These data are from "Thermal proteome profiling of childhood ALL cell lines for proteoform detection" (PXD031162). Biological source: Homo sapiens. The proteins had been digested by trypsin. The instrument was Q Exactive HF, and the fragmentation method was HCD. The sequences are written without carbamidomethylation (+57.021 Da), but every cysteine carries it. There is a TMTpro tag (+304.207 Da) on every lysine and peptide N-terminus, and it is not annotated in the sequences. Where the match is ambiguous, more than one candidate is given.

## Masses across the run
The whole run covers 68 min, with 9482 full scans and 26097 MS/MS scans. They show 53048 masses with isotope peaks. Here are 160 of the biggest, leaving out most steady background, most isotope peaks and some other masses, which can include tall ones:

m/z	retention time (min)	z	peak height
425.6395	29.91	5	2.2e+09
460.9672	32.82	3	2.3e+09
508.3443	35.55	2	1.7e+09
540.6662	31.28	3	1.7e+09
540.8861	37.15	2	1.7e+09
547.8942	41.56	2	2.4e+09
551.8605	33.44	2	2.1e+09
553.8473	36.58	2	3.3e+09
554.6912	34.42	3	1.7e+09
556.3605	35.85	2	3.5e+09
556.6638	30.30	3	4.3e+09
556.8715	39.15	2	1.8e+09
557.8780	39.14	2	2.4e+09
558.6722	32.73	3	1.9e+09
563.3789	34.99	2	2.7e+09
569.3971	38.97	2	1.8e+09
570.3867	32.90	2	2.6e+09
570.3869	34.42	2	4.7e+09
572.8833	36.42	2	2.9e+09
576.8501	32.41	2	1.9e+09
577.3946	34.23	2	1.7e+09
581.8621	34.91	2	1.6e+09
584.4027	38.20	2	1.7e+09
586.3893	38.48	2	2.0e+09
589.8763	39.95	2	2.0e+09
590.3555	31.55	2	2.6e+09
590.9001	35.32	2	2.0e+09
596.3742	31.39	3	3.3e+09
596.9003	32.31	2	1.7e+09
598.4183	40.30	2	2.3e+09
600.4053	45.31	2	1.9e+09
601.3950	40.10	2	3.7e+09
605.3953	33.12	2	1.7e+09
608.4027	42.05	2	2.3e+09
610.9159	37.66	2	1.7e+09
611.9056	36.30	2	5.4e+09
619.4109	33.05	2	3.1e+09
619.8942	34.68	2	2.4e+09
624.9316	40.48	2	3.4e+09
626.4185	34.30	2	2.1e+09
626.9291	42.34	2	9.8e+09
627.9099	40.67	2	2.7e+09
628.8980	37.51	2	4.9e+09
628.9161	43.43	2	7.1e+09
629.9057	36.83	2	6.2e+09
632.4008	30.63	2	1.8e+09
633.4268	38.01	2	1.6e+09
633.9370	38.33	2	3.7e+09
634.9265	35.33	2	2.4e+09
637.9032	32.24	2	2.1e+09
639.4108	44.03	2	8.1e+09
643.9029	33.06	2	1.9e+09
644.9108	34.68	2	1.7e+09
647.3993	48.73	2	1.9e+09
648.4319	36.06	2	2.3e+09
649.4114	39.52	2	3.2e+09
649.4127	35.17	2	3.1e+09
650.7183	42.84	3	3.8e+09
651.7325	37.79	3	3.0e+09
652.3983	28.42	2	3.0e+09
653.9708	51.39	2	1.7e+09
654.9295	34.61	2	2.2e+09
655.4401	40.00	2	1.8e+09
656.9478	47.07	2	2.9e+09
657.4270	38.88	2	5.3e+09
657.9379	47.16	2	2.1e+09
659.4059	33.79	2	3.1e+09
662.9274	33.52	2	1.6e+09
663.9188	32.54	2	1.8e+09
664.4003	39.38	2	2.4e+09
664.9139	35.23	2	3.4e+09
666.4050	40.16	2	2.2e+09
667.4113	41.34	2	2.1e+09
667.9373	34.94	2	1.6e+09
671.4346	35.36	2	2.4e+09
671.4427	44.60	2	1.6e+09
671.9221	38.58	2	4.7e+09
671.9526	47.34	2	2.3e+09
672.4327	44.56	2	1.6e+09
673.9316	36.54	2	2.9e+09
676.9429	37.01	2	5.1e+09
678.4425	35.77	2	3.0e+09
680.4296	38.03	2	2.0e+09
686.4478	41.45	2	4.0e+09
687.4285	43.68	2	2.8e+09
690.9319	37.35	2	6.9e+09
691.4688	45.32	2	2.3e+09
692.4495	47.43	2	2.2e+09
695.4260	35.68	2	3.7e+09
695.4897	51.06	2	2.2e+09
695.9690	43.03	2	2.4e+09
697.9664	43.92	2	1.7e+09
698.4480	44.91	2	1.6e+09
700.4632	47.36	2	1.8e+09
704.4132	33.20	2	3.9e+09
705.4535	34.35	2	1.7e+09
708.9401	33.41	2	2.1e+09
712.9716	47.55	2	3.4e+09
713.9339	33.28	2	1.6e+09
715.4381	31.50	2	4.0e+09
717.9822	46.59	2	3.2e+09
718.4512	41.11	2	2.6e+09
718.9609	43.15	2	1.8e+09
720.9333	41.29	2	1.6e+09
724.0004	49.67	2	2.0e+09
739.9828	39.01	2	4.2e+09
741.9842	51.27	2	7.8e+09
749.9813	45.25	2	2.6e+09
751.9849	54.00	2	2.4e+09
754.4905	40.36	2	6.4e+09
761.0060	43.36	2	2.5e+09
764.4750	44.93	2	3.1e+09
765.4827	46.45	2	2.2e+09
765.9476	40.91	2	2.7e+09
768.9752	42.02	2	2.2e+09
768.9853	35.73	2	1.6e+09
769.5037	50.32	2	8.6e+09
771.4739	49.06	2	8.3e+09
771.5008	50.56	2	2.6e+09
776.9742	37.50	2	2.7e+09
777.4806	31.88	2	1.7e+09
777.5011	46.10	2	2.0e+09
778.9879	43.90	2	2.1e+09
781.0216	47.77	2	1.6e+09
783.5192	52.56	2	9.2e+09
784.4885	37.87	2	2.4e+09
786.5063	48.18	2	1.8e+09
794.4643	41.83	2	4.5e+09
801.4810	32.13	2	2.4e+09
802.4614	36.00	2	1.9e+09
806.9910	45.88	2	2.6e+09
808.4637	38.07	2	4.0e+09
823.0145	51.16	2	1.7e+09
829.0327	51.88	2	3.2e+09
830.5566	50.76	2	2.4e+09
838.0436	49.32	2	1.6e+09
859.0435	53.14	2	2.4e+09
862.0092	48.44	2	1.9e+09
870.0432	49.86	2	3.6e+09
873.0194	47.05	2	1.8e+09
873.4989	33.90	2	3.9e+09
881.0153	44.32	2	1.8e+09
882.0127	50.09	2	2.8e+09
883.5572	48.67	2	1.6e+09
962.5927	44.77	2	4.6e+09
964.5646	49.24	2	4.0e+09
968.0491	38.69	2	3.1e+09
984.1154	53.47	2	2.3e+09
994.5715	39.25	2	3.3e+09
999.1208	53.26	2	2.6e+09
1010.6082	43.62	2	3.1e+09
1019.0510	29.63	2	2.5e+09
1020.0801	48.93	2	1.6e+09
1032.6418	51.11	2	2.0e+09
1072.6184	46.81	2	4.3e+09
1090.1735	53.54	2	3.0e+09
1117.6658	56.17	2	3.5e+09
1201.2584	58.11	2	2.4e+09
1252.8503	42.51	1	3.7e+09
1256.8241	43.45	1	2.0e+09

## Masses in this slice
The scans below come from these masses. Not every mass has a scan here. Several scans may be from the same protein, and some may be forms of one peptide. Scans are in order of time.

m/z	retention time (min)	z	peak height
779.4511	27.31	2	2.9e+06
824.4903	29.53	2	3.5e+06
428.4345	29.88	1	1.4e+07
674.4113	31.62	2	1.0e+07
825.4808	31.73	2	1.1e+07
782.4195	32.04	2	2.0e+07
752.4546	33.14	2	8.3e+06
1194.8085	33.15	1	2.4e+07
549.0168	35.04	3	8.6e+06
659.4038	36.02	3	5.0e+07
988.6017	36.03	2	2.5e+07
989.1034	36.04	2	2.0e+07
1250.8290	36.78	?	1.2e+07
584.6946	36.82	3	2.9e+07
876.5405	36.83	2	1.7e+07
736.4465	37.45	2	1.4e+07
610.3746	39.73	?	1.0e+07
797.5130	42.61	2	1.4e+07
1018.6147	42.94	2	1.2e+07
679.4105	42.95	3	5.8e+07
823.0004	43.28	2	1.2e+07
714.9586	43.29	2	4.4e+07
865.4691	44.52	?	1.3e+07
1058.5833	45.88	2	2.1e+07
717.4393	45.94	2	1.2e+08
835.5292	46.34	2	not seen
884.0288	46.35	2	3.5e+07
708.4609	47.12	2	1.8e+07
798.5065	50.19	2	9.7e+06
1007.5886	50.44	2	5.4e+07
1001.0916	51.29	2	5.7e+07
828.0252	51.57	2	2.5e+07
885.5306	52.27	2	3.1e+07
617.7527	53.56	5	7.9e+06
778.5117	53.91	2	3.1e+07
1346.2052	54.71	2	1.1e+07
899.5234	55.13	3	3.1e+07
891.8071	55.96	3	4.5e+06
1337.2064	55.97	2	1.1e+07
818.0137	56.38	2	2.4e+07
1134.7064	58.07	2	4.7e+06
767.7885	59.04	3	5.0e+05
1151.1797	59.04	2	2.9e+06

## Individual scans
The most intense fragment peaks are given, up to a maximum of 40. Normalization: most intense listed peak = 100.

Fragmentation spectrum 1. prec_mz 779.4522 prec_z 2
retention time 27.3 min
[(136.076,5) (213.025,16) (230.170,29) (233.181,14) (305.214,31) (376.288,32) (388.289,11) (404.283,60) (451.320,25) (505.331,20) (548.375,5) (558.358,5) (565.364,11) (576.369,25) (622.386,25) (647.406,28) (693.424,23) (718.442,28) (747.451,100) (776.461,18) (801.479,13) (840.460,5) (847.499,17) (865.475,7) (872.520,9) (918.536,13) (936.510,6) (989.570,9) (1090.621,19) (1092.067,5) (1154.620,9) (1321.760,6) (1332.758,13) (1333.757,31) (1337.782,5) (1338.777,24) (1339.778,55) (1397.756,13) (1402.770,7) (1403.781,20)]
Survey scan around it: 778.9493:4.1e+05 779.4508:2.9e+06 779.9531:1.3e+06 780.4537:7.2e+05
Top candidate: VTAAAM(ox)AGNK (prob. 99%)
Source protein: Nucleoprotein TPR (TPR, P12270)
Marked peaks: precursor-CH4SO++ at 747.451 | b1 at 404.283 | a1 at 376.288 | tag ion at 305.214 | b4 at 647.406 | b5 at 718.442 | b3 at 576.369 | y1 at 451.320 | y3 at 622.386 | y4 at 693.424 | b2 at 505.331 | y9-CH4SO at 1090.621 | y5-CH4SO at 776.461 | y6-CH4SO at 847.499 | y7-CH4SO at 918.536 | b6-CH4SO at 801.479 | y2 at 565.364 | y8-CH4SO at 989.570 | y9 at 1154.620 | b7-CH4SO at 872.520 | b6 at 865.475 | b7 at 936.510 | a3 at 548.375 | y5 at 840.460 | b3-H2O at 558.358

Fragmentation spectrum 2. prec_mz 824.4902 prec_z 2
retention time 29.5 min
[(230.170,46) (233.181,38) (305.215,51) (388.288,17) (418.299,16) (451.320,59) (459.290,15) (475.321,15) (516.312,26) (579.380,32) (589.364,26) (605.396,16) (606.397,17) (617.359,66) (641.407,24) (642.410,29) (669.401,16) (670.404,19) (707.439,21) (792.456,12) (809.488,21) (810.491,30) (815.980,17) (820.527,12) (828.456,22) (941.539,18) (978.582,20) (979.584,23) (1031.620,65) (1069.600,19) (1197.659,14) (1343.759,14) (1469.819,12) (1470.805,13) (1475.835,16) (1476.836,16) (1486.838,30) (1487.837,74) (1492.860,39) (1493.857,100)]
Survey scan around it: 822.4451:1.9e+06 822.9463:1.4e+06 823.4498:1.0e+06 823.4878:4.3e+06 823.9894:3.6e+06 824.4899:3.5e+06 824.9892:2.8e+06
Top candidate: PGGTPNLQQK (prob. 99%)
Source protein: Inactive tyrosine-protein kinase PRAG1 (PRAG1, Q86YV5)
Marked peaks: b4 at 617.359 | y6 at 1031.620 | y1 at 451.320 | tag ion at 305.215 | y2 at 579.380 | a4 at 589.364 | b3 at 516.312 | b6 at 828.456 | y3 at 707.439 | b8 at 1069.600 | b7 at 941.539 | precursor-NH3++ at 815.980 | b2 at 459.290 | b9 at 1197.659 | y4 at 820.527

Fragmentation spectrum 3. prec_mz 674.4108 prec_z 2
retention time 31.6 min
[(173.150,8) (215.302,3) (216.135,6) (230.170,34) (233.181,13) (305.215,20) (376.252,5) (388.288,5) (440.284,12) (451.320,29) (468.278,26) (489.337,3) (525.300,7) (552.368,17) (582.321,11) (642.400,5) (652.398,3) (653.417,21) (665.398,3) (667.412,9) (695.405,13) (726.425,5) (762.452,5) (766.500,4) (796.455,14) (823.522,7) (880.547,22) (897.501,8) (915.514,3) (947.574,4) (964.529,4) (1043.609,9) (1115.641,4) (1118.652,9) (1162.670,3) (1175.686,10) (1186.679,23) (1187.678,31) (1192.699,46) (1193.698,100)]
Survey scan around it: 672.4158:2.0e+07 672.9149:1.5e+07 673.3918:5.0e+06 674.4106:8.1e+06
Top candidate: YGGLTTK (prob. 99%)
Source protein: Programmed cell death 6-interacting protein (PDCD6IP, Q8WUM4)
Marked peaks: y1 at 451.320 | b1 at 468.278 | y6 at 880.547 | y3 at 653.417 | tag ion at 305.215 | y2 at 552.368 | b5 at 796.455 | b4 at 695.405 | a1 at 440.284 | b3 at 582.321 | a4 at 667.412 | b6 at 897.501 | b2 at 525.300 | y5 at 823.522 | y4 at 766.500

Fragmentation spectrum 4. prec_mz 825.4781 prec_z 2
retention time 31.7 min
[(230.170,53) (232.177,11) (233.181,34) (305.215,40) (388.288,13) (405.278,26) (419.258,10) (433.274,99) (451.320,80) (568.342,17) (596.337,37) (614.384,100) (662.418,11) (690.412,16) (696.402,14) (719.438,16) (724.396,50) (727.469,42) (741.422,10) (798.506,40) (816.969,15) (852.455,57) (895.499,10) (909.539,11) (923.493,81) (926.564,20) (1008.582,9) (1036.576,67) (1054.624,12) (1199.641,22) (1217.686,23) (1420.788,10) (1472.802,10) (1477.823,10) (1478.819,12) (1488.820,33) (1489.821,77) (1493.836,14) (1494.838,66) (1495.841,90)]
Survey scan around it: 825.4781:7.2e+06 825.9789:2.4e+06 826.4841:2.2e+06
Top candidate: QYQQAIYK (prob. 99%)
Source protein: Protein arginine N-methyltransferase 5 (PRMT5, O14744)
Marked peaks: y2 at 614.384 | b1 at 433.274 | b5 at 923.493 | y1 at 451.320 | b6 at 1036.576 | b4 at 852.455 | b3 at 724.396 | y3 at 727.469 | y4 at 798.506 | tag ion at 305.215 | b2 at 596.337 | a1 at 405.278 | y7 at 1217.686 | b7 at 1199.641 | y5 at 926.564 | a2 at 568.342 | precursor-NH3++ at 816.969 | a3 at 696.402 | y6 at 1054.624 | y5-NH3 at 909.539 | a5 at 895.499 | a6 at 1008.582

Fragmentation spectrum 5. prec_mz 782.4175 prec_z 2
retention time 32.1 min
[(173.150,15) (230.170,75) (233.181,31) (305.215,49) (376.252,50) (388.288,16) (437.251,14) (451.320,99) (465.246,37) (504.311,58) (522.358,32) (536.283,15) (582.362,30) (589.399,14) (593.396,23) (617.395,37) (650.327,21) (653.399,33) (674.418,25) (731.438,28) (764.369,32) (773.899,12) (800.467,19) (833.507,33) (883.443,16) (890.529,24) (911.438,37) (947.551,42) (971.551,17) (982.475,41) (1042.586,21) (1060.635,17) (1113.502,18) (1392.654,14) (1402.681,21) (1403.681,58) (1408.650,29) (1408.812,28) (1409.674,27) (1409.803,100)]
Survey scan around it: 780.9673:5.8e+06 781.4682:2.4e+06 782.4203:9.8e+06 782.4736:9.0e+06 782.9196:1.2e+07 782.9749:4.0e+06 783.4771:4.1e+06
Top candidate: CANNFAMK (prob. 99%)
Source protein: DNA polymerase epsilon subunit 3 (POLE3, Q9NRF9)
Marked peaks: y1 at 451.320 | tag ion at 305.215 | b6 at 982.475 | b5 at 911.438 | b1 at 465.246 | y3 at 653.399 | b4 at 764.369 | y2 at 582.362 | b3 at 650.327 | y4 at 800.467 | a5 at 883.443 | b2 at 536.283 | a1 at 437.251 | precursor-NH3++ at 773.899

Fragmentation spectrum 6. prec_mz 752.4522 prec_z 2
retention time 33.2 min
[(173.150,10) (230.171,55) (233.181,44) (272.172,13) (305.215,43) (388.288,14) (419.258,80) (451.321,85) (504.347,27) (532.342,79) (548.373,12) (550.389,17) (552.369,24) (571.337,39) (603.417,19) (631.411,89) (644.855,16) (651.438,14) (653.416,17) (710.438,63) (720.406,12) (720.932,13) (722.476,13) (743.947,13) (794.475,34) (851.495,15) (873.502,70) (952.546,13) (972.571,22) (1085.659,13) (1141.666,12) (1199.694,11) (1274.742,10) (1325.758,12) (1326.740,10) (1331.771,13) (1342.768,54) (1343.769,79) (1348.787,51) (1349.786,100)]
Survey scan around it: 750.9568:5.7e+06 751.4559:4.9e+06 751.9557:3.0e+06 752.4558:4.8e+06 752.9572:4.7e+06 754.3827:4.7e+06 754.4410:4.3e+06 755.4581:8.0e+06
Top candidate: NLVYGTTK (prob. 90%)
Source protein: Protein mono-ADP-ribosyltransferase PARP12 (PARP12, Q9H0J9)
Marked peaks: b3 at 631.411 | y1 at 451.321 | b1 at 419.258 | b2 at 532.342 | y5 at 873.502 | y4 at 710.438 | tag ion at 305.215 | b4 at 794.475 | a2 at 504.347 | y2 at 552.369 | y6 at 972.571 | a3 at 603.417 | y3 at 653.416 | b5 at 851.495 | precursor-NH3++ at 743.947 | y7 at 1085.659 | b6 at 952.546

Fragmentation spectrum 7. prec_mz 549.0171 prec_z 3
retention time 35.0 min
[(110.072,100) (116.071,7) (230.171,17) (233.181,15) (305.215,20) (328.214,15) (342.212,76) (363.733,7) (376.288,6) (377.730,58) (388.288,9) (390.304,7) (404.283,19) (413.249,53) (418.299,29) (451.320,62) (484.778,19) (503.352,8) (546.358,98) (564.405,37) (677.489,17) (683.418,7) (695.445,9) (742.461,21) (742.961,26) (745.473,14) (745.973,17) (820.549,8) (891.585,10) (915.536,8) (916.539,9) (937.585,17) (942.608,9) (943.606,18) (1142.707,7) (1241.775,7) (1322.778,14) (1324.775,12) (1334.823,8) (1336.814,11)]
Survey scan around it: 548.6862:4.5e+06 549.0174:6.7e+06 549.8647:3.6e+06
Top candidate: LQHAAE(me)LIK (prob. 90%)
Source protein: Programmed cell death 6-interacting protein (PDCD6IP, Q8WUM4)
Marked peaks: Imm-H at 110.072 | b2 at 546.358 | b3++ at 342.212 | y1 at 451.320 | b4++ at 377.730 | b5++ at 413.249 | y2 at 564.405 | b1 at 418.299 | tag ion at 305.215 | b6++ at 484.778 | y3 at 677.489 | y5 at 891.585 | y4 at 820.549 | b3 at 683.418 | a1 at 390.304

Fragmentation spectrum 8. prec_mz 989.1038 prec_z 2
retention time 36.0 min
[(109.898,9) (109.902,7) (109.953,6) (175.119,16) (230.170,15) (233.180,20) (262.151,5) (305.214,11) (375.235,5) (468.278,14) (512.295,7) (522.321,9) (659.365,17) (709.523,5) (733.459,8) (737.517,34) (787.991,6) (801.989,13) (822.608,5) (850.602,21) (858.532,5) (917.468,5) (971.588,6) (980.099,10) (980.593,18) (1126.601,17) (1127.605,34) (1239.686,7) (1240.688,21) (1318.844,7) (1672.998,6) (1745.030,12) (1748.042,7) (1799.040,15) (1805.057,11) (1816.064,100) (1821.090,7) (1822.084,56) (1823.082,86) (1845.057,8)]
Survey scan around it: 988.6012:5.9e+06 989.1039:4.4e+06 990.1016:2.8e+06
Top candidate: KLPIQEFHLSR picked at isotope +1 (prob. 98%)
Source protein: Flap endonuclease 1 (FEN1, P39748)
Marked peaks: y9 13C at 1127.605 | b1 at 737.517 | y10 13C at 1240.688 | b2 at 850.602 | y5 at 659.365 | y9 at 1126.601 | y1 at 175.119 | tag ion at 305.214 | y10 at 1239.686 | y4 at 512.295 | y2 at 262.151 | a2 at 822.608 | a1 at 709.523 | y3 at 375.235

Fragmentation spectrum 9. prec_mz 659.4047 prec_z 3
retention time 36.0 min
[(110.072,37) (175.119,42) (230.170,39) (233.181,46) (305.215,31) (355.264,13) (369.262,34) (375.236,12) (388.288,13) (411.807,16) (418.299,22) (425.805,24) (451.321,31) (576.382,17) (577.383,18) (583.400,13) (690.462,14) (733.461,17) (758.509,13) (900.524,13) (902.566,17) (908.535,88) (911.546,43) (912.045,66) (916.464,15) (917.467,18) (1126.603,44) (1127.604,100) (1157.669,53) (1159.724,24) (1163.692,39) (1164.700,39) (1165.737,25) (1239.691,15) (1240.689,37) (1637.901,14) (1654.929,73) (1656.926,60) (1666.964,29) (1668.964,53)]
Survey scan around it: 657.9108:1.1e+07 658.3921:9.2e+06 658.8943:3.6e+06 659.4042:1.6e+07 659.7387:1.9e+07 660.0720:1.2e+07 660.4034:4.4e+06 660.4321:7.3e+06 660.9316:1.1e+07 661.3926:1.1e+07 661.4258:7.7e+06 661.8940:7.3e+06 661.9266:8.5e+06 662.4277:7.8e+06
Top candidate: KLPIQEFHLSR (prob. 99%)
Source protein: Flap endonuclease 1 (FEN1, P39748)
Marked peaks: y9 at 1126.603 | y1 at 175.119 | Imm-H at 110.072 | b1++ at 369.262 | tag ion at 305.215 | b2++ at 425.805 | y7 13C at 917.467 | y7 at 916.464 | y10 at 1239.691 | y3 at 375.236

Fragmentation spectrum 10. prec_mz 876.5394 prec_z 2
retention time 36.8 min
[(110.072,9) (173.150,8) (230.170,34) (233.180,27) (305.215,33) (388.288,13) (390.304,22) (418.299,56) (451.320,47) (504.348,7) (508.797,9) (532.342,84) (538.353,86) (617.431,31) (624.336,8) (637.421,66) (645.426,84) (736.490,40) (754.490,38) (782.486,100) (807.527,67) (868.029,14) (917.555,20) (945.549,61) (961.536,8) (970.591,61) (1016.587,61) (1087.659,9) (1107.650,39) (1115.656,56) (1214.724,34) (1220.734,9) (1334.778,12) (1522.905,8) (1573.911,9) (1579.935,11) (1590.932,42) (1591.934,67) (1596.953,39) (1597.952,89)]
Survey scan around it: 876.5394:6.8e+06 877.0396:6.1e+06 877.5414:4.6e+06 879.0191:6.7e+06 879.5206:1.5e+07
Top candidate: LNLHYAVVSK (prob. 99%)
Source protein: Glutamine--tRNA ligase (QARS1, P47897)
Marked peaks: b4 at 782.486 | y2 at 538.353 | b2 at 532.342 | b3 at 645.426 | y5 at 807.527 | y3 at 637.421 | b6 at 1016.587 | b5 at 945.549 | y6 at 970.591 | b1 at 418.299 | b7 at 1115.656 | y1 at 451.320 | y4 at 736.490 | y7 at 1107.650 | a4 at 754.490 | b8 at 1214.724 | tag ion at 305.215 | a3 at 617.431 | a1 at 390.304 | a5 at 917.555 | precursor-NH3++ at 868.029 | y9 at 1334.778 | Imm-H at 110.072 | b6++ at 508.797 | y8 at 1220.734 | a7 at 1087.659 | a2 at 504.348

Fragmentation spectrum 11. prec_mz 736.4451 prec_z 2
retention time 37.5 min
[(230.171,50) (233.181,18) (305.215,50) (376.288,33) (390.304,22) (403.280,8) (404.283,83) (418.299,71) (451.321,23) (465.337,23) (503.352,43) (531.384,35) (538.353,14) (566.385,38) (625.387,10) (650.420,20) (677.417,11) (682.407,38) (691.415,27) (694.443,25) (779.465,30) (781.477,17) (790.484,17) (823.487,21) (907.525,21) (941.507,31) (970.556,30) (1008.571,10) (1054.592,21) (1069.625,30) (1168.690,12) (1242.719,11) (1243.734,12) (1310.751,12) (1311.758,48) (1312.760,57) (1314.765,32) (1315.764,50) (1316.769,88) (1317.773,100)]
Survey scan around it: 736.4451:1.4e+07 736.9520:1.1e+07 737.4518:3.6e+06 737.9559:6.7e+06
Top candidate: LICVGSSK (prob. 99%)
Source protein: A-kinase anchor protein 12 (AKAP12, Q02952)
Marked peaks: b1 at 418.299 | tag ion at 305.215 | y4 at 682.407 | b2 at 531.384 | y6 at 941.507 | b3 at 691.415 | y1 at 451.321 | a1 at 390.304 | y7 at 1054.592 | b4 at 790.484 | y5 at 781.477 | y2 at 538.353 | y3 at 625.387

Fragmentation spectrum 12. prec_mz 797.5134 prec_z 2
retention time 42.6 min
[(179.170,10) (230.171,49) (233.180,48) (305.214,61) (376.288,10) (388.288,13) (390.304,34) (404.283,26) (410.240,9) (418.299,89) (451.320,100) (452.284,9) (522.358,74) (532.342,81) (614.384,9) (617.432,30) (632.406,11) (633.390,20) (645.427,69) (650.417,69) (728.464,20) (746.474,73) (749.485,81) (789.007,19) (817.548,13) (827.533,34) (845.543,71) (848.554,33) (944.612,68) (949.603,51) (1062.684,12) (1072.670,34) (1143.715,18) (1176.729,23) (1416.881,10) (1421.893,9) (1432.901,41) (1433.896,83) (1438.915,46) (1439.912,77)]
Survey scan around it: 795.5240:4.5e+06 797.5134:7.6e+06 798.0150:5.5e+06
Top candidate: LNITVVQAK (prob. 99%)
Source protein: Toll-interacting protein (TOLLIP, Q9H0E2)
Marked peaks: y1 at 451.320 | b1 at 418.299 | b2 at 532.342 | y4 at 749.485 | y2 at 522.358 | b4 at 746.474 | b5 at 845.543 | b3 at 645.427 | y3 at 650.417 | b6 at 944.612 | tag ion at 305.214 | y6 at 949.603 | a1 at 390.304 | b7 at 1072.670 | b5-H2O at 827.533 | y5 at 848.554 | a3 at 617.432 | y8 at 1176.729 | y3-NH3 at 633.390 | b4-H2O at 728.464 | precursor-NH3++ at 789.007 | b8 at 1143.715 | a5 at 817.548 | y7 at 1062.684 | y3-H2O at 632.406

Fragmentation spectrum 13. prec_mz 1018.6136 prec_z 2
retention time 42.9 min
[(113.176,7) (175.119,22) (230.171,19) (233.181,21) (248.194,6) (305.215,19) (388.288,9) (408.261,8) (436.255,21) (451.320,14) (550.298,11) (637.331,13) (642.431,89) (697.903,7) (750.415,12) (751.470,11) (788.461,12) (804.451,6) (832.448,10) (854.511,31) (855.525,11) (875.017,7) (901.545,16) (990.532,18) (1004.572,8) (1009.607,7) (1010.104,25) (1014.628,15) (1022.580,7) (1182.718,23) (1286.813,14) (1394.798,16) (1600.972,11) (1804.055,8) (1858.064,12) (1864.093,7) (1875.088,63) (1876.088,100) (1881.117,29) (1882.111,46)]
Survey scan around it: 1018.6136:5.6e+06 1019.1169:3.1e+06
Top candidate: MNSIKPDLIQLR (prob. 99%)
Source protein: Phosphatidylinositol 3-kinase regulatory subunit alpha (PIK3R1, P27986) (or a close relative)
Marked peaks: y5 at 642.431 | y7 at 854.511 | precursor-NH3++ at 1010.104 | b5 at 1182.718 | y1 at 175.119 | b1 at 436.255 | tag ion at 305.215 | b7 at 1394.798 | y8 at 1286.813 | b3 at 637.331 | b4 at 750.415 | y11 at 1600.972 | b2 at 550.298 | a1 at 408.261 | b10++ at 875.017 | precursor-H2O++ at 1009.607 | b7++ at 697.903

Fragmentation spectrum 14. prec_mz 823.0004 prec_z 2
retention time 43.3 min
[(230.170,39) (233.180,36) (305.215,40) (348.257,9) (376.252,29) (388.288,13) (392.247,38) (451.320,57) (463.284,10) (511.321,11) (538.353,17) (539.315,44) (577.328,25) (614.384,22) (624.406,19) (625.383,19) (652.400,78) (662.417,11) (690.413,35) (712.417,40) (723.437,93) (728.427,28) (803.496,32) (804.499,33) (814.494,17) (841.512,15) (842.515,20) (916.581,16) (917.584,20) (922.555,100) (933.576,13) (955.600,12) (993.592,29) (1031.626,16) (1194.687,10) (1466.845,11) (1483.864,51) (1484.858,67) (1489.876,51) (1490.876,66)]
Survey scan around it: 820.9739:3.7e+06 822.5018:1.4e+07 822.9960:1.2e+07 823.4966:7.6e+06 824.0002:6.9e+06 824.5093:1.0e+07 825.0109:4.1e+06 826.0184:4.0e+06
Top candidate: SFLAPISSSK (prob. 90%)
Source protein: Protein arginine N-methyltransferase 5 (PRMT5, O14744)
Marked peaks: y6 at 922.555 | b4 at 723.437 | b3 at 652.400 | y1 at 451.320 | b2 at 539.315 | y4 at 712.417 | tag ion at 305.215 | b1 at 392.247 | y7 at 993.592 | a3 at 624.406 | y3 at 625.383 | y2 at 538.353 | b6 at 933.576 | a2 at 511.321

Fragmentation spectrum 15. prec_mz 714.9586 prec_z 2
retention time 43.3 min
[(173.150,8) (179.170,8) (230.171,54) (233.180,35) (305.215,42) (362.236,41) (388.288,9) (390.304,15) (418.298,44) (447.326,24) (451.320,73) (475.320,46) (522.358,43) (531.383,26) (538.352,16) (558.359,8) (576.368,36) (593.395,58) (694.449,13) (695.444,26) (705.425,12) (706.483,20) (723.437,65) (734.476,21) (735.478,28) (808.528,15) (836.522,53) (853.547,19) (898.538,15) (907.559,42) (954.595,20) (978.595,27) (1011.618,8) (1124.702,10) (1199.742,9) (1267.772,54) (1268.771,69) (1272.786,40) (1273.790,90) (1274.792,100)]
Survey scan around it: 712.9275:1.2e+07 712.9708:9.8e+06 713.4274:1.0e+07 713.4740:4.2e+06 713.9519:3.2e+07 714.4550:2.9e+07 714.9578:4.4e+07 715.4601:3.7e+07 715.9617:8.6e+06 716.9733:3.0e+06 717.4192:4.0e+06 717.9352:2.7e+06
Top candidate: GITFIAAK (prob. 99%)
Source protein: Cathepsin D (CTSD, P07339)
Marked peaks: y1 at 451.320 | b4 at 723.437 | y3 at 593.395 | b5 at 836.522 | b2 at 475.320 | y2 at 522.358 | b6 at 907.559 | tag ion at 305.215 | b1 at 362.236 | b3 at 576.368 | b7 at 978.595 | a4 at 695.444 | a2 at 447.326 | y6 at 954.595 | y4 at 706.483 | y5 at 853.547 | a5 at 808.528 | b4-H2O at 705.425 | b3-H2O at 558.359

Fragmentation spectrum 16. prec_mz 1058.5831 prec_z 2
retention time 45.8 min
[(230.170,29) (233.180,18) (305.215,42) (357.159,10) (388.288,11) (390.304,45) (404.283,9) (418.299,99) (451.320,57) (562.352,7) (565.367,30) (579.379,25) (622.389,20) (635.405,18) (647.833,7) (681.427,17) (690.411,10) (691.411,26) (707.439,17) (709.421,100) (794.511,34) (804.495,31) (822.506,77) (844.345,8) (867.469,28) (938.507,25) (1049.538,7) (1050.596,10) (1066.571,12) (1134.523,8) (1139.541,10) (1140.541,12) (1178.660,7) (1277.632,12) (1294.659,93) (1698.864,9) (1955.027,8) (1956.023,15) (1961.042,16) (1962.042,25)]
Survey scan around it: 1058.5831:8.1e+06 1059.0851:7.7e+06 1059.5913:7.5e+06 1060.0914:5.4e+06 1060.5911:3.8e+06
Top candidate: IFGSIPMQACQQK (prob. 99%)
Source protein: Zinc finger CCHC domain-containing protein 8 (ZCCHC8, Q6NZY4)
Marked peaks: b4 at 709.421 | b1 at 418.299 | y8 at 1294.659 | b5 at 822.506 | y1 at 451.320 | a1 at 390.304 | tag ion at 305.215 | a5 at 794.511 | b5-H2O at 804.495 | b2 at 565.367 | y4 at 867.469 | b4-H2O at 691.411 | y5 at 938.507 | y2 at 579.379 | b3 at 622.389 | y3 at 707.439 | a4 at 681.427 | y6 at 1066.571 | y8-NH3 at 1277.632 | internal-PMQ at 357.159 | y3-NH3 at 690.411 | b7 at 1050.596 | y12 at 1698.864 | y6-NH3 at 1049.538 | y2-NH3 at 562.352 | y8++ at 647.833 | b8 at 1178.660

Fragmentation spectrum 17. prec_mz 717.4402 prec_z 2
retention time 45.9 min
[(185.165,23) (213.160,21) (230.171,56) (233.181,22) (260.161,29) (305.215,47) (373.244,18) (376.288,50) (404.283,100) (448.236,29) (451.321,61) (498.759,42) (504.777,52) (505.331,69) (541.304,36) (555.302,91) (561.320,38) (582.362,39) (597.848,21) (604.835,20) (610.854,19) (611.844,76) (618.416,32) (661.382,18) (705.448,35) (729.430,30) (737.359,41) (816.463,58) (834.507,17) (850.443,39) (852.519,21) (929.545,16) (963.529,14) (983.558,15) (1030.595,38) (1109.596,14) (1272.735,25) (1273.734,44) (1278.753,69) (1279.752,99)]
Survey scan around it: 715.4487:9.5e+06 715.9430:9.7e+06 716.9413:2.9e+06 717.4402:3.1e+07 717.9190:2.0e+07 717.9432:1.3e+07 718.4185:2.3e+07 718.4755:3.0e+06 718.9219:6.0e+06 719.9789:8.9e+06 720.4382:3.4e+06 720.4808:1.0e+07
Top candidate: VTISFMK (prob. 99%)
Source protein: Serine/threonine-protein phosphatase 5 (PPP5C, P53041)
Marked peaks: b1 at 404.283 | b2 at 505.331 | y1 at 451.321 | y4 at 816.463 | a1 at 376.288 | tag ion at 305.215 | y2 at 582.362 | y6 at 1030.595 | b4 at 705.448 | b3 at 618.416 | y3 at 729.430 | b5 at 852.519 | b5-H2O at 834.507 | y5 at 929.545 | b6 at 983.558

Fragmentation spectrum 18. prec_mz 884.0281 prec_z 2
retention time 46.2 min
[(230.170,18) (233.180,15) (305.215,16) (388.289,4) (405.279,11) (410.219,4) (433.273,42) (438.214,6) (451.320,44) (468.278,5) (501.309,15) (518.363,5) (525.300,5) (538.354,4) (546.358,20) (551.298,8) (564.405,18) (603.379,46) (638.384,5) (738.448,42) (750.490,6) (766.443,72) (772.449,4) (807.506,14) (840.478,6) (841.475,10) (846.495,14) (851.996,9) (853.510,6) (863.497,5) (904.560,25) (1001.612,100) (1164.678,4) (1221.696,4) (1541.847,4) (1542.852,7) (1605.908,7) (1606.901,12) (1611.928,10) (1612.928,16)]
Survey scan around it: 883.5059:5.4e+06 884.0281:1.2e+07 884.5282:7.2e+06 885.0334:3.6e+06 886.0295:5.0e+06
Top candidate: QLGYPPGWLK (prob. 99%)
Source protein: Zinc finger CCHC domain-containing protein 8 (ZCCHC8, Q6NZY4)
Marked peaks: y6 at 1001.612 | b4 at 766.443 | b3 at 603.379 | y1 at 451.320 | a4 at 738.448 | b1 at 433.273 | y5 at 904.560 | b2 at 546.358 | y2 at 564.405 | tag ion at 305.215 | y6++ at 501.309 | y4 at 807.506 | a1 at 405.279 | internal-PPGWL at 551.298 | y3 at 750.490 | internal-PPGW at 438.214 | a2 at 518.363 | b5 at 863.497 | y8 at 1221.696 | y7 at 1164.678

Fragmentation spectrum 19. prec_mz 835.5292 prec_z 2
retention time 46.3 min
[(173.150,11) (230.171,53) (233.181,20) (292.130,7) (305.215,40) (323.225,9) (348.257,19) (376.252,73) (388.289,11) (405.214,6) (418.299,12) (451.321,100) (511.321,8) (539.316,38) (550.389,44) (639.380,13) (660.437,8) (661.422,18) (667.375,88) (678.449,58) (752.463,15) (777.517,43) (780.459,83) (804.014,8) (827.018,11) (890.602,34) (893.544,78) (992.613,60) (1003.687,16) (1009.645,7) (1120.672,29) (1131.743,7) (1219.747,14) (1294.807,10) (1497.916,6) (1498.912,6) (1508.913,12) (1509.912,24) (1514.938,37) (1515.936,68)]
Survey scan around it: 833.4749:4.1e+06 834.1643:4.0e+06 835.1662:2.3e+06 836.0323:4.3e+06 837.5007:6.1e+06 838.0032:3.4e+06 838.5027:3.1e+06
Top candidate: AYQILVQVK (prob. 99%)
Source protein: Serine/threonine-protein phosphatase 5 (PPP5C, P53041)
Marked peaks: y1 at 451.321 | b3 at 667.375 | b4 at 780.459 | b5 at 893.544 | b1 at 376.252 | b6 at 992.613 | y3 at 678.449 | y2 at 550.389 | y4 at 777.517 | tag ion at 305.215 | b2 at 539.316 | y5 at 890.602 | b7 at 1120.672 | a1 at 348.257 | y3-NH3 at 661.422 | y6 at 1003.687 | a4 at 752.463 | b8 at 1219.747 | a3 at 639.380 | precursor-NH3++ at 827.018 | y8 at 1294.807 | a2 at 511.321 | y3-H2O at 660.437 | y7 at 1131.743 | internal-YQ at 292.130 | internal-YQI at 405.214

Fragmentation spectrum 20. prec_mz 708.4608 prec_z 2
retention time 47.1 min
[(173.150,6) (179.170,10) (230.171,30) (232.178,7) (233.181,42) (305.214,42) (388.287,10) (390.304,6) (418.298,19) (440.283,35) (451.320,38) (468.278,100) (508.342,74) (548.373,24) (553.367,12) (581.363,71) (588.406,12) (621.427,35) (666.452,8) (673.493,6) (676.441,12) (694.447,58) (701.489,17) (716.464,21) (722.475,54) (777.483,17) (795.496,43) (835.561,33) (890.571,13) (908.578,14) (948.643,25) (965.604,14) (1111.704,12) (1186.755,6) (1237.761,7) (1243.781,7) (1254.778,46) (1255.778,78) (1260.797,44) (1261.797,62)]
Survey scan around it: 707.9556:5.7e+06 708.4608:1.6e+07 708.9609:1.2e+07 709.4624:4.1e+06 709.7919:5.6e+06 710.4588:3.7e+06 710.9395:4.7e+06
Top candidate: YLLTLGK (prob. 70%); else YLITLGK (prob. 30%)
The sequence fits with Ile and with Leu.
Source protein: Cytoplasmic FMR1-interacting protein 2 (CYFIP2, Q96F07) (or a close relative)
Marked peaks, taking the likeliest candidate: b1 at 468.278 | y2 at 508.342 | b2 at 581.363 | b3 at 694.447 | y4 at 722.475 | b4 at 795.496 | tag ion at 305.214 | y1 at 451.320 | a1 at 440.283 | y3 at 621.427 | y5 at 835.561 | y6 at 948.643 | b4-H2O at 777.483 | b6 at 965.604 | b5 at 908.578 | b5-H2O at 890.571 | a2 at 553.367 | b3-H2O at 676.441 | a3 at 666.452

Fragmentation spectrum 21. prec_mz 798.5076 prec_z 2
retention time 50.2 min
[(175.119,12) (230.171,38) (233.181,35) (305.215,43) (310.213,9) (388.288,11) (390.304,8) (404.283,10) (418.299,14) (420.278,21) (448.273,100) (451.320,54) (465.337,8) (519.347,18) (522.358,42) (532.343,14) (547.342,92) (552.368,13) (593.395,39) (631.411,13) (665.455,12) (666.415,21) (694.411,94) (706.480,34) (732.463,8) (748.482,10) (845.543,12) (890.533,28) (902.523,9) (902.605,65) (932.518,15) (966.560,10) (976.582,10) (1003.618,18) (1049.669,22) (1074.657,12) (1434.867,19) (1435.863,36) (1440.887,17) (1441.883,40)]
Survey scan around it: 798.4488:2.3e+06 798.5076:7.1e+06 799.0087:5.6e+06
Top candidate: E(me)VFPVLAAK (prob. 90%)
Source protein: Programmed cell death 6-interacting protein (PDCD6IP, Q8WUM4)
Marked peaks: b1 at 448.273 | b3 at 694.411 | b2 at 547.342 | y6 at 902.605 | y1 at 451.320 | tag ion at 305.215 | y2 at 522.358 | y3 at 593.395 | y4 at 706.480 | b5 at 890.533 | y7 at 1049.669 | a1 at 420.278 | a3 at 666.415 | a2 at 519.347 | b6 at 1003.618 | b7 at 1074.657 | internal-PVL at 310.213

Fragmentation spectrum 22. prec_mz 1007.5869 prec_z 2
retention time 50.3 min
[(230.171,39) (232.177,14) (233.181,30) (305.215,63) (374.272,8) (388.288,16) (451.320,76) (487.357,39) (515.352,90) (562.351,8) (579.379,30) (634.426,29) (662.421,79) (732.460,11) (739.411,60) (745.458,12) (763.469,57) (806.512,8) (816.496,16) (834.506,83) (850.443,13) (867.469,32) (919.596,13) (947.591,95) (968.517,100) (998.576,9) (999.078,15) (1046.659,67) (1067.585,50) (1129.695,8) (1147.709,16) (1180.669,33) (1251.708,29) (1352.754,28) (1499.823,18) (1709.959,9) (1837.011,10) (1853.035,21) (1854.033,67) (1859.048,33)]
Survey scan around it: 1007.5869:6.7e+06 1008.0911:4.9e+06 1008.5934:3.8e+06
Top candidate: PLFTALVTQCQK (prob. 99%)
Source protein: NAD(P)H-hydrate epimerase (NAXE, Q8NCW5)
Marked peaks: y5 at 968.517 | b6 at 947.591 | b2 at 515.352 | b5 at 834.506 | b3 at 662.421 | y1 at 451.320 | b7 at 1046.659 | tag ion at 305.215 | y3 at 739.411 | b4 at 763.469 | y6 at 1067.585 | a2 at 487.357 | y7 at 1180.669 | y4 at 867.469 | y2 at 579.379 | y8 at 1251.708 | a3 at 634.426 | y9 at 1352.754 | y10 at 1499.823 | b8 at 1147.709 | b5-H2O at 816.496 | precursor-NH3++ at 999.078 | y4-NH3 at 850.443 | a6 at 919.596 | b4-H2O at 745.458 | precursor-H2O++ at 998.576 | b8-H2O at 1129.695 | a5 at 806.512 | a1 at 374.272 | y2-NH3 at 562.351

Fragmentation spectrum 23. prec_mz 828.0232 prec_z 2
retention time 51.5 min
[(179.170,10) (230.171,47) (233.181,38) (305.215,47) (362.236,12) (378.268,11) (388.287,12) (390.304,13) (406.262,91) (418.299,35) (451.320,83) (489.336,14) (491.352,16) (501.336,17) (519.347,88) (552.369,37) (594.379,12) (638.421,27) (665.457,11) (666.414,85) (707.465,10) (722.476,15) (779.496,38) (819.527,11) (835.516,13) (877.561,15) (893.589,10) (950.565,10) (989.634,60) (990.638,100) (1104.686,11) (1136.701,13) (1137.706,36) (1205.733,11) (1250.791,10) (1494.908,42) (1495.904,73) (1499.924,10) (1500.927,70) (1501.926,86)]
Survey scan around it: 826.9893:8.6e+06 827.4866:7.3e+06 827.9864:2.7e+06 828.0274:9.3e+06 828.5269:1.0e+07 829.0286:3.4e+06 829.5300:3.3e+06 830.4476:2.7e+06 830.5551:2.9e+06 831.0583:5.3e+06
Top candidate: TIFPLGGLTK (prob. 99%)
Source protein: Mitochondrial tRNA-specific 2-thiouridylase 1 (TRMU, O75648)
Marked peaks: b1 at 406.262 | b2 at 519.347 | b3 at 666.414 | y1 at 451.320 | y7 at 989.634 | tag ion at 305.215 | y5 at 779.496 | y2 at 552.369 | a3 at 638.421 | b2-H2O at 501.336 | a2 at 491.352 | y4 at 722.476 | y8 at 1136.701 | y3 at 665.457 | a1 at 378.268

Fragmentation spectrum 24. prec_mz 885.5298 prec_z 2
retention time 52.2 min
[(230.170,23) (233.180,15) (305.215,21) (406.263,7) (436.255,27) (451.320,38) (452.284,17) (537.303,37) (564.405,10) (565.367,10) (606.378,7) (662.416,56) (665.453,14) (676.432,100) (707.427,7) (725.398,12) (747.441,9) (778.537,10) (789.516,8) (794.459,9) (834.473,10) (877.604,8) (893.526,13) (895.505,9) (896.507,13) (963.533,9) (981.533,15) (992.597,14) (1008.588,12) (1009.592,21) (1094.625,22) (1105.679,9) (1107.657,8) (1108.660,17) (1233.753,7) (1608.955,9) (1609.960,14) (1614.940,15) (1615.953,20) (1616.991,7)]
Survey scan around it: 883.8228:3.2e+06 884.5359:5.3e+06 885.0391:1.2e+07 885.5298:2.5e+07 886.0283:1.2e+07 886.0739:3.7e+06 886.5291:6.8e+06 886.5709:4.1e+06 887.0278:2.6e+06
Top candidate: MTPLSFIPGAK (prob. 99%)
Source protein: C2 domain-containing protein 5 (C2CD5, Q86YS7)
Marked peaks: y4 at 676.432 | y1 at 451.320 | b2 at 537.303 | b1 at 436.255 | b7 at 1094.625 | tag ion at 305.215 | b6 at 981.533 | b5 at 834.473 | b4 at 747.441 | b6-H2O at 963.533 | y5 at 789.516 | y9 at 1233.753

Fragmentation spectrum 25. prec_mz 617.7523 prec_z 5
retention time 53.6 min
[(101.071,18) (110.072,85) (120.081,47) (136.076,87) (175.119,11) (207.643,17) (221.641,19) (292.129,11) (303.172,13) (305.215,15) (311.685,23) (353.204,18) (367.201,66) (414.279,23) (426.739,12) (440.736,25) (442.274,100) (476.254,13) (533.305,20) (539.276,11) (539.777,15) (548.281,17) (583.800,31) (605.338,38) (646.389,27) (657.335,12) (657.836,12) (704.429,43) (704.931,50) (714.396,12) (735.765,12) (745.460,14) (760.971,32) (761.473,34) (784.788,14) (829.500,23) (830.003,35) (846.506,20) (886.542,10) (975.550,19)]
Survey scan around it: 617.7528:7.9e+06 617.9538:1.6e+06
Top candidate: HYQFASGAFLHIKETVLSALSR picked at isotope +1 (prob. 99%)
Source protein: Programmed cell death 6-interacting protein (PDCD6IP, Q8WUM4)
Marked peaks: b1 at 442.274 | Imm-Y at 136.076 | Imm-H at 110.072 | b3++ at 367.201 | y10++ 13C at 704.931 | Imm-F at 120.081 | y10++ at 704.429 | b2 at 605.338 | y12++ 13C at 830.003 | y11++ 13C at 761.473 | y11++ at 760.971 | b8++ at 583.800 | y6 at 646.389 | b4++ at 440.736 | y12++ at 829.500 | a1 at 414.279 | y8 at 846.506 | y5 at 533.305 | b1++ at 221.641 | y9 at 975.550 | Imm-Q at 101.071 | b7++ at 548.281 | b7-H2O++ 13C at 539.777 | tag ion at 305.215 | y7 at 745.460 | b5++ at 476.254 | b2++ at 303.172 | b9++ 13C at 657.836 | b9++ at 657.335 | y1 at 175.119 | b7-H2O++ at 539.276 | internal-YQ at 292.129

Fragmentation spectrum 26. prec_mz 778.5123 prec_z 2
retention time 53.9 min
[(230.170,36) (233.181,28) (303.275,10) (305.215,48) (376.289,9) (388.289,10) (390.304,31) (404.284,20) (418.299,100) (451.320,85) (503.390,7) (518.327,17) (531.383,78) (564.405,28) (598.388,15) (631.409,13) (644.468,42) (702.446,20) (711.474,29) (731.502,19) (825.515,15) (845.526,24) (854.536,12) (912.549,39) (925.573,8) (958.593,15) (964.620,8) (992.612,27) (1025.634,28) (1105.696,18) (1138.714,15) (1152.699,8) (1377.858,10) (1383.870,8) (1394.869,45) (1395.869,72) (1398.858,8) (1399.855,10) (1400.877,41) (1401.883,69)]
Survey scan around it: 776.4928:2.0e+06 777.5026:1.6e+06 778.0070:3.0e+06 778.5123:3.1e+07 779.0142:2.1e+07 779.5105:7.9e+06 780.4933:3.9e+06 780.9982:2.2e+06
Top candidate: LIISNFLK (prob. 99%)
Source protein: Inactive tyrosine-protein kinase PRAG1 (PRAG1, Q86YV5)
Marked peaks: b1 at 418.299 | y1 at 451.320 | b2 at 531.383 | tag ion at 305.215 | b3 at 644.468 | y5 at 912.549 | a1 at 390.304 | y3 at 711.474 | y2 at 564.405 | y6 at 1025.634 | b6 at 992.612 | b4 at 731.502 | b7 at 1105.696 | y7 at 1138.714 | y4 at 825.515 | a6 at 964.620 | a2 at 503.390

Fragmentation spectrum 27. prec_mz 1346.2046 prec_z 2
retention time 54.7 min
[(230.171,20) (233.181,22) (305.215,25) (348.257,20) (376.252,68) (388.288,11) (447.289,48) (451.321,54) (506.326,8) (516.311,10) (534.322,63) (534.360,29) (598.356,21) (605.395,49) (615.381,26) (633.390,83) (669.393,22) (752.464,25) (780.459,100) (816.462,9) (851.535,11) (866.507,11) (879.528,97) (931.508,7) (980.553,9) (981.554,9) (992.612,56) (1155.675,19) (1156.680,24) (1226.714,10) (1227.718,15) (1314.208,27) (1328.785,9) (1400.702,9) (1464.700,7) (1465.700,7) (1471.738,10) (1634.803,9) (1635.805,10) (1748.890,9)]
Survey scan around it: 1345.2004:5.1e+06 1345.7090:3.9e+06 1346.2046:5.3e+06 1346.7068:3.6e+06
Top candidate: AASVFVLYATSCANNFAM(ox)K picked at isotope +2 (prob. 70%); else AASVFVLYATSCANN(deam)FAM(ox)K picked at isotope +1 (prob. 15%); else AASVFVLYATSCAN(deam)NFAM(ox)K picked at isotope +1 (prob. 15%)
A deamidated peptide is hard to tell from a heavier isotope of the unmodified one.
Source protein: DNA polymerase epsilon subunit 3 (POLE3, Q9NRF9)
Marked peaks, taking the likeliest candidate: b5 at 780.459 | b6 at 879.528 | b4 at 633.390 | b1 at 376.252 | b3 at 534.322 | b7 at 992.612 | y1 at 451.321 | a4 at 605.395 | b2 at 447.289 | y2-CH4SO at 534.360 | b4-H2O at 615.381 | a5 at 752.464 | tag ion at 305.215 | b8 13C at 1156.680 | y3 at 669.393 | y2 at 598.356 | a1 at 348.257 | b8 at 1155.675 | b9 13C at 1227.718 | a6 at 851.535 | y5-CH4SO at 866.507 | b3-H2O at 516.311 | b9 at 1226.714 | y6-CH4SO 13C at 981.554 | y6-CH4SO at 980.553 | y4 at 816.462 | a3 at 506.326

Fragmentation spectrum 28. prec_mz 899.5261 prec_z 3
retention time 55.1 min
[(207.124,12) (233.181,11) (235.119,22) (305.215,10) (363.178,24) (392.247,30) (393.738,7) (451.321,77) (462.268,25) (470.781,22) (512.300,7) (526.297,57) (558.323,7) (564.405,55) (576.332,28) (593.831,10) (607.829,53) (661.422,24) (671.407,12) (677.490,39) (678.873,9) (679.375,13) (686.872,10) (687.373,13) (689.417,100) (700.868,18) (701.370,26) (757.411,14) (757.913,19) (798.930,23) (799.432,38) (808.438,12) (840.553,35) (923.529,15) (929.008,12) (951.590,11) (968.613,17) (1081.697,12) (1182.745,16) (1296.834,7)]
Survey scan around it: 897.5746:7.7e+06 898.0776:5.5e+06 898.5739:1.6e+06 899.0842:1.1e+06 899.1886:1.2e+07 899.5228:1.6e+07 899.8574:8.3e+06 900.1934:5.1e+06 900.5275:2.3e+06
Top candidate: SPSIPHQYWLTLQYLLK picked at isotope +1 (prob. 99%)
Source protein: Phosphatidylinositol 3-kinase regulatory subunit alpha (PIK3R1, P27986)
Marked peaks: b4 at 689.417 | y1 at 451.321 | b7++ at 526.297 | y2 at 564.405 | b8++ at 607.829 | y3 at 677.490 | b11-H2O++ 13C at 799.432 | y4 at 840.553 | b1 at 392.247 | b3 at 576.332 | b9++ 13C at 701.370 | b6++ at 462.268 | a4 at 661.422 | internal-PHQ at 363.178 | b11-H2O++ at 798.930 | internal-PH at 235.119 | b10++ 13C at 757.913 | b9++ at 700.868 | y5 at 968.613 | y7 at 1182.745 | b6 at 923.529 | b10++ at 757.411 | internal-PH-CO at 207.124 | y6 at 1081.697 | b4-H2O at 671.407 | y5-NH3 at 951.590 | tag ion at 305.215 | b3-H2O at 558.323

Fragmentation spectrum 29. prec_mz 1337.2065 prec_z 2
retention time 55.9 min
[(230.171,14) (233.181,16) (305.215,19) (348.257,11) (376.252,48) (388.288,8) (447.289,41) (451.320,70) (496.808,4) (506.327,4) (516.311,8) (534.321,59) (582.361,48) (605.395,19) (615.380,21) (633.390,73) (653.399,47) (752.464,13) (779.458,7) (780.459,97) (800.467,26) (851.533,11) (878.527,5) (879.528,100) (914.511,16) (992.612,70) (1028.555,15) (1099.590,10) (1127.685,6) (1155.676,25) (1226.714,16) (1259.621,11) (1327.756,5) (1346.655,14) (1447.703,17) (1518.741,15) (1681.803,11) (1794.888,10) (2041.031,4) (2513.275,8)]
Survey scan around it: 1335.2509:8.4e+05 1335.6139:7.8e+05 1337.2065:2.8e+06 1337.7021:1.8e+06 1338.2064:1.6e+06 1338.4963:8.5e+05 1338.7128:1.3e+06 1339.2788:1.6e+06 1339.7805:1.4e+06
Relative to scan 5, this peptide measures about 1109.58 Da heavier. Recurring here: scan 5's y1, y2, y3 and y4.
Top candidate: AASVFVLYATSCANNFAMK (prob. 99%)
Source protein: DNA polymerase epsilon subunit 3 (POLE3, Q9NRF9)
Marked peaks: b6 at 879.528 | b5 at 780.459 | b4 at 633.390 | b7 at 992.612 | y1 at 451.320 | b3 at 534.321 | y2 at 582.361 | b1 at 376.252 | y3 at 653.399 | b2 at 447.289 | y4 at 800.467 | b8 at 1155.676 | b4-H2O at 615.380 | tag ion at 305.215 | a4 at 605.395 | y10 at 1447.703 | y5 at 914.511 | b9 at 1226.714 | y6 at 1028.555 | y11 at 1518.741 | y9 at 1346.655 | a5 at 752.464 | a1 at 348.257 | y8 at 1259.621 | y12 at 1681.803 | a6 at 851.533 | y13 at 1794.888 | y7 at 1099.590 | b3-H2O at 516.311 | a8 at 1127.685 | b10 at 1327.756 | a3 at 506.327 | y15 at 2041.031

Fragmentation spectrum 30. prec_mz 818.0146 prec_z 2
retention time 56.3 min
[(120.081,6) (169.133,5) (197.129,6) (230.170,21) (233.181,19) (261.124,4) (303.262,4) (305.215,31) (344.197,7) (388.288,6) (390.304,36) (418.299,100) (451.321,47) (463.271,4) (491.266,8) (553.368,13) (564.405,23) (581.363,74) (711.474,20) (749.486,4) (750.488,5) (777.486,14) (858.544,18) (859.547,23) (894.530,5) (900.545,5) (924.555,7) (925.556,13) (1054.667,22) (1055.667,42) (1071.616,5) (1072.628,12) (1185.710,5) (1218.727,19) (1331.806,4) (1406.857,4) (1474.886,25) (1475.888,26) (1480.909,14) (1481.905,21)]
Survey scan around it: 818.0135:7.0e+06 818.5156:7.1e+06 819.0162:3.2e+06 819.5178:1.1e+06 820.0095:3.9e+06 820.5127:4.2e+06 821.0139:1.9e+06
Top candidate: LYPVFFLK (prob. 99%)
Source protein: PMS1 protein homolog 1 (PMS1, P54277)
Marked peaks: b1 at 418.299 | b2 at 581.363 | y1 at 451.321 | a1 at 390.304 | tag ion at 305.215 | y2 at 564.405 | y6 at 1054.667 | y3 at 711.474 | y4 at 858.544 | b4 at 777.486 | a2 at 553.368 | internal-PVFF at 491.266 | b5 at 924.555 | internal-PVF at 344.197 | Imm-F at 120.081 | internal-PV at 197.129 | internal-PV-CO at 169.133 | b6 at 1071.616 | a4 at 749.486 | internal-YP at 261.124

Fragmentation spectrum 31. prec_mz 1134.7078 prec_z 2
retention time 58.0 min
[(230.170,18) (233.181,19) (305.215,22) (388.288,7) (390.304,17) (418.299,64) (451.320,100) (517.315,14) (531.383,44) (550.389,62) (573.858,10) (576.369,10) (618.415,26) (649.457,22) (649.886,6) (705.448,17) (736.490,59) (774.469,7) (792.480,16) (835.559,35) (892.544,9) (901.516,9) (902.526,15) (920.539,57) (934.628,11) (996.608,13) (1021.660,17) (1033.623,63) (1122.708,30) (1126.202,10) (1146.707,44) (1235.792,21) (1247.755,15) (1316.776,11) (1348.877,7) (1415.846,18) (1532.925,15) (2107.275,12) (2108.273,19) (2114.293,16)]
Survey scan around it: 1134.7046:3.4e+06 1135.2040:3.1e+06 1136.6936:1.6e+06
Top candidate: LLSSSQIITSVVSVVK (prob. 99%)
Source protein: PMS1 protein homolog 1 (PMS1, P54277)
Marked peaks: y1 at 451.320 | b1 at 418.299 | b7 at 1033.623 | y2 at 550.389 | y4 at 736.490 | b6 at 920.539 | b2 at 531.383 | b8 at 1146.707 | y5 at 835.559 | y8 at 1122.708 | b3 at 618.415 | tag ion at 305.215 | y3 at 649.457 | y9 at 1235.792 | b11-H2O at 1415.846 | y7 at 1021.660 | a1 at 390.304 | b4 at 705.448 | b5 at 792.480 | b9 at 1247.755 | b6-H2O at 902.526 | b12 at 1532.925 | b10-H2O at 1316.776 | y6 at 934.628 | precursor-NH3++ at 1126.202 | a6 at 892.544 | y10 at 1348.877 | b5-H2O at 774.469

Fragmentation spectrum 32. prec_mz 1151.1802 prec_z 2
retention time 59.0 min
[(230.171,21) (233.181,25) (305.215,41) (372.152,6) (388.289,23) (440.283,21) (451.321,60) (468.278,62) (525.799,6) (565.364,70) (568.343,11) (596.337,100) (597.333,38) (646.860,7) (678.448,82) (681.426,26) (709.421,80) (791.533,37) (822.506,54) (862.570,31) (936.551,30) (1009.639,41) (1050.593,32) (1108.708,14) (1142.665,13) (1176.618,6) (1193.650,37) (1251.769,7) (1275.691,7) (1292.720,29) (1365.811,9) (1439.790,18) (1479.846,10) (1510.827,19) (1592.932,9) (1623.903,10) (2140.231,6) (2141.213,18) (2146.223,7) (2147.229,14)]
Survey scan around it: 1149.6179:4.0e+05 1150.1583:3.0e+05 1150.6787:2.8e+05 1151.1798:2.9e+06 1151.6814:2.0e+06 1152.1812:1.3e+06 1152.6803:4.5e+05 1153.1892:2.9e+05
Top candidate: YQILNNE(me)VFAILNK (prob. 90%)
Source protein: Cytoplasmic FMR1-interacting protein 2 (CYFIP2, Q96F07)
Marked peaks: b2 at 596.337 | y3 at 678.448 | b3 at 709.421 | y2 at 565.364 | b1 at 468.278 | y1 at 451.321 | b4 at 822.506 | y6 at 1009.639 | tag ion at 305.215 | b7 at 1193.650 | y4 at 791.533 | b6 at 1050.593 | y5 at 862.570 | b5 at 936.551 | b8 at 1292.720 | a3 at 681.426 | a1 at 440.283 | b10 at 1510.827 | b9 at 1439.790 | y7 at 1108.708 | precursor-NH3++ at 1142.665 | a2 at 568.343 | y10 at 1479.846 | b11 at 1623.903 | y11 at 1592.932 | y9 at 1365.811 | y8 at 1251.769 | b8-NH3 at 1275.691 | b7-NH3 at 1176.618 | internal-NNE(me) at 372.152

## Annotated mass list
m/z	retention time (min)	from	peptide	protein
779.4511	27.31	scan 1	VTAAAM(ox)AGNK	TPR
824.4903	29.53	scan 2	PGGTPNLQQK	PRAG1
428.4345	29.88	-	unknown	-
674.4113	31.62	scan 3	YGGLTTK	PDCD6IP
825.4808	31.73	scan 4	QYQQAIYK	PRMT5
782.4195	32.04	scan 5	CANNFAMK	POLE3
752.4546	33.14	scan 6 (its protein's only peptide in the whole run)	NLVYGTTK	PARP12 (rests on one peptide)
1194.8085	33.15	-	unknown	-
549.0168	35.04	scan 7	LQHAAE(me)LIK	PDCD6IP
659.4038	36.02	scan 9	KLPIQEFHLSR	FEN1
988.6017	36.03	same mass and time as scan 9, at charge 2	KLPIQEFHLSR	FEN1
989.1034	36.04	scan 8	KLPIQEFHLSR picked at isotope +1	FEN1
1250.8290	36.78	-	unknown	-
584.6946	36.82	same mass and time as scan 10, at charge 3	LNLHYAVVSK	QARS1
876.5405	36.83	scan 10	LNLHYAVVSK	QARS1
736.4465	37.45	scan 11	LICVGSSK	AKAP12
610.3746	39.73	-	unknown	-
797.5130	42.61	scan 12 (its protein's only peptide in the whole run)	LNITVVQAK	TOLLIP (rests on one peptide)
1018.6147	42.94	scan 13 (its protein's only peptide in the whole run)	MNSIKPDLIQLR	PIK3R1 (or a close relative) (rests on one peptide)
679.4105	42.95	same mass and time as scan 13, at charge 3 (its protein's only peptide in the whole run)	MNSIKPDLIQLR	PIK3R1 (or a close relative) (rests on one peptide)
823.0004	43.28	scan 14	SFLAPISSSK	PRMT5
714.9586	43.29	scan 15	GITFIAAK	CTSD
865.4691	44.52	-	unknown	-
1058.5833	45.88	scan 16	IFGSIPMQACQQK	ZCCHC8
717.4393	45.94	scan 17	VTISFMK	PPP5C
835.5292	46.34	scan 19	AYQILVQVK	PPP5C
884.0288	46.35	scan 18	QLGYPPGWLK	ZCCHC8
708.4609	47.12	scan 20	YLLTLGK (I or L uncertain)	CYFIP2 (or a close relative)
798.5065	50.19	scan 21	E(me)VFPVLAAK	PDCD6IP
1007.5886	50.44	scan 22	PLFTALVTQCQK	NAXE
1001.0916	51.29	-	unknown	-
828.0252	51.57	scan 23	TIFPLGGLTK	TRMU
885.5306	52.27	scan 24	MTPLSFIPGAK	C2CD5
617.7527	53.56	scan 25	HYQFASGAFLHIKETVLSALSR picked at isotope +1	PDCD6IP
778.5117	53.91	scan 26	LIISNFLK	PRAG1
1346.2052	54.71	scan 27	AASVFVLYATSCANNFAM(ox)K picked at isotope +2 (uncertain)	POLE3
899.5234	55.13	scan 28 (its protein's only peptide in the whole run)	SPSIPHQYWLTLQYLLK picked at isotope +1	PIK3R1 (rests on one peptide)
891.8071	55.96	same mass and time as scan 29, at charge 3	AASVFVLYATSCANNFAMK	POLE3
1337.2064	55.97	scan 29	AASVFVLYATSCANNFAMK	POLE3
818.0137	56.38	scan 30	LYPVFFLK	PMS1
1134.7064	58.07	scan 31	LLSSSQIITSVVSVVK	PMS1
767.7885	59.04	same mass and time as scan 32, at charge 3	YQILNNE(me)VFAILNK	CYFIP2
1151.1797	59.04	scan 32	YQILNNE(me)VFAILNK	CYFIP2

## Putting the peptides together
- Scans 2 and 26: 2 peptides of Inactive tyrosine-protein kinase PRAG1 (PRAG1, Q86YV5). These scans cover residues 1212-1219 and 1224-1233 of its 1406 residues.
- Scans 3, 7, 21 and 25: 4 peptides of Programmed cell death 6-interacting protein (PDCD6IP, Q8WUM4). These scans cover residues 152-173, 240-248, 277-285 and 608-614 of its 868 residues.
- Scans 4 and 14: 2 peptides of Protein arginine N-methyltransferase 5 (PRMT5, O14744). These scans cover residues 336-343 and 470-479 of its 637 residues.
- Scans 5, 27 and 29: 2 peptides of DNA polymerase epsilon subunit 3 (POLE3, Q9NRF9). These scans cover residues 40-58 of its 147 residues.
- Scans 13 and 28: 2 peptides of Phosphatidylinositol 3-kinase regulatory subunit alpha (PIK3R1, P27986). These scans cover residues 229-245 and 563-574 of its 724 residues. 1 of the peptides could also come from a close relative.
- Scans 16 and 18: 2 peptides of Zinc finger CCHC domain-containing protein 8 (ZCCHC8, Q6NZY4). These scans cover residues 315-324 and 384-396 of its 707 residues.
- Scans 17 and 19: 2 peptides of Serine/threonine-protein phosphatase 5 (PPP5C, P53041). These scans cover residues 186-192 and 209-217 of its 499 residues.
- Scans 20 and 32: 2 peptides of Cytoplasmic FMR1-interacting protein 2 (CYFIP2, Q96F07). These scans cover residues 157-163 and 1235-1248 of its 1278 residues. 1 of the peptides could also come from a close relative.
- Scans 30 and 31: 2 peptides of PMS1 protein homolog 1 (PMS1, P54277). These scans cover residues 11-26 and 291-298 of its 932 residues.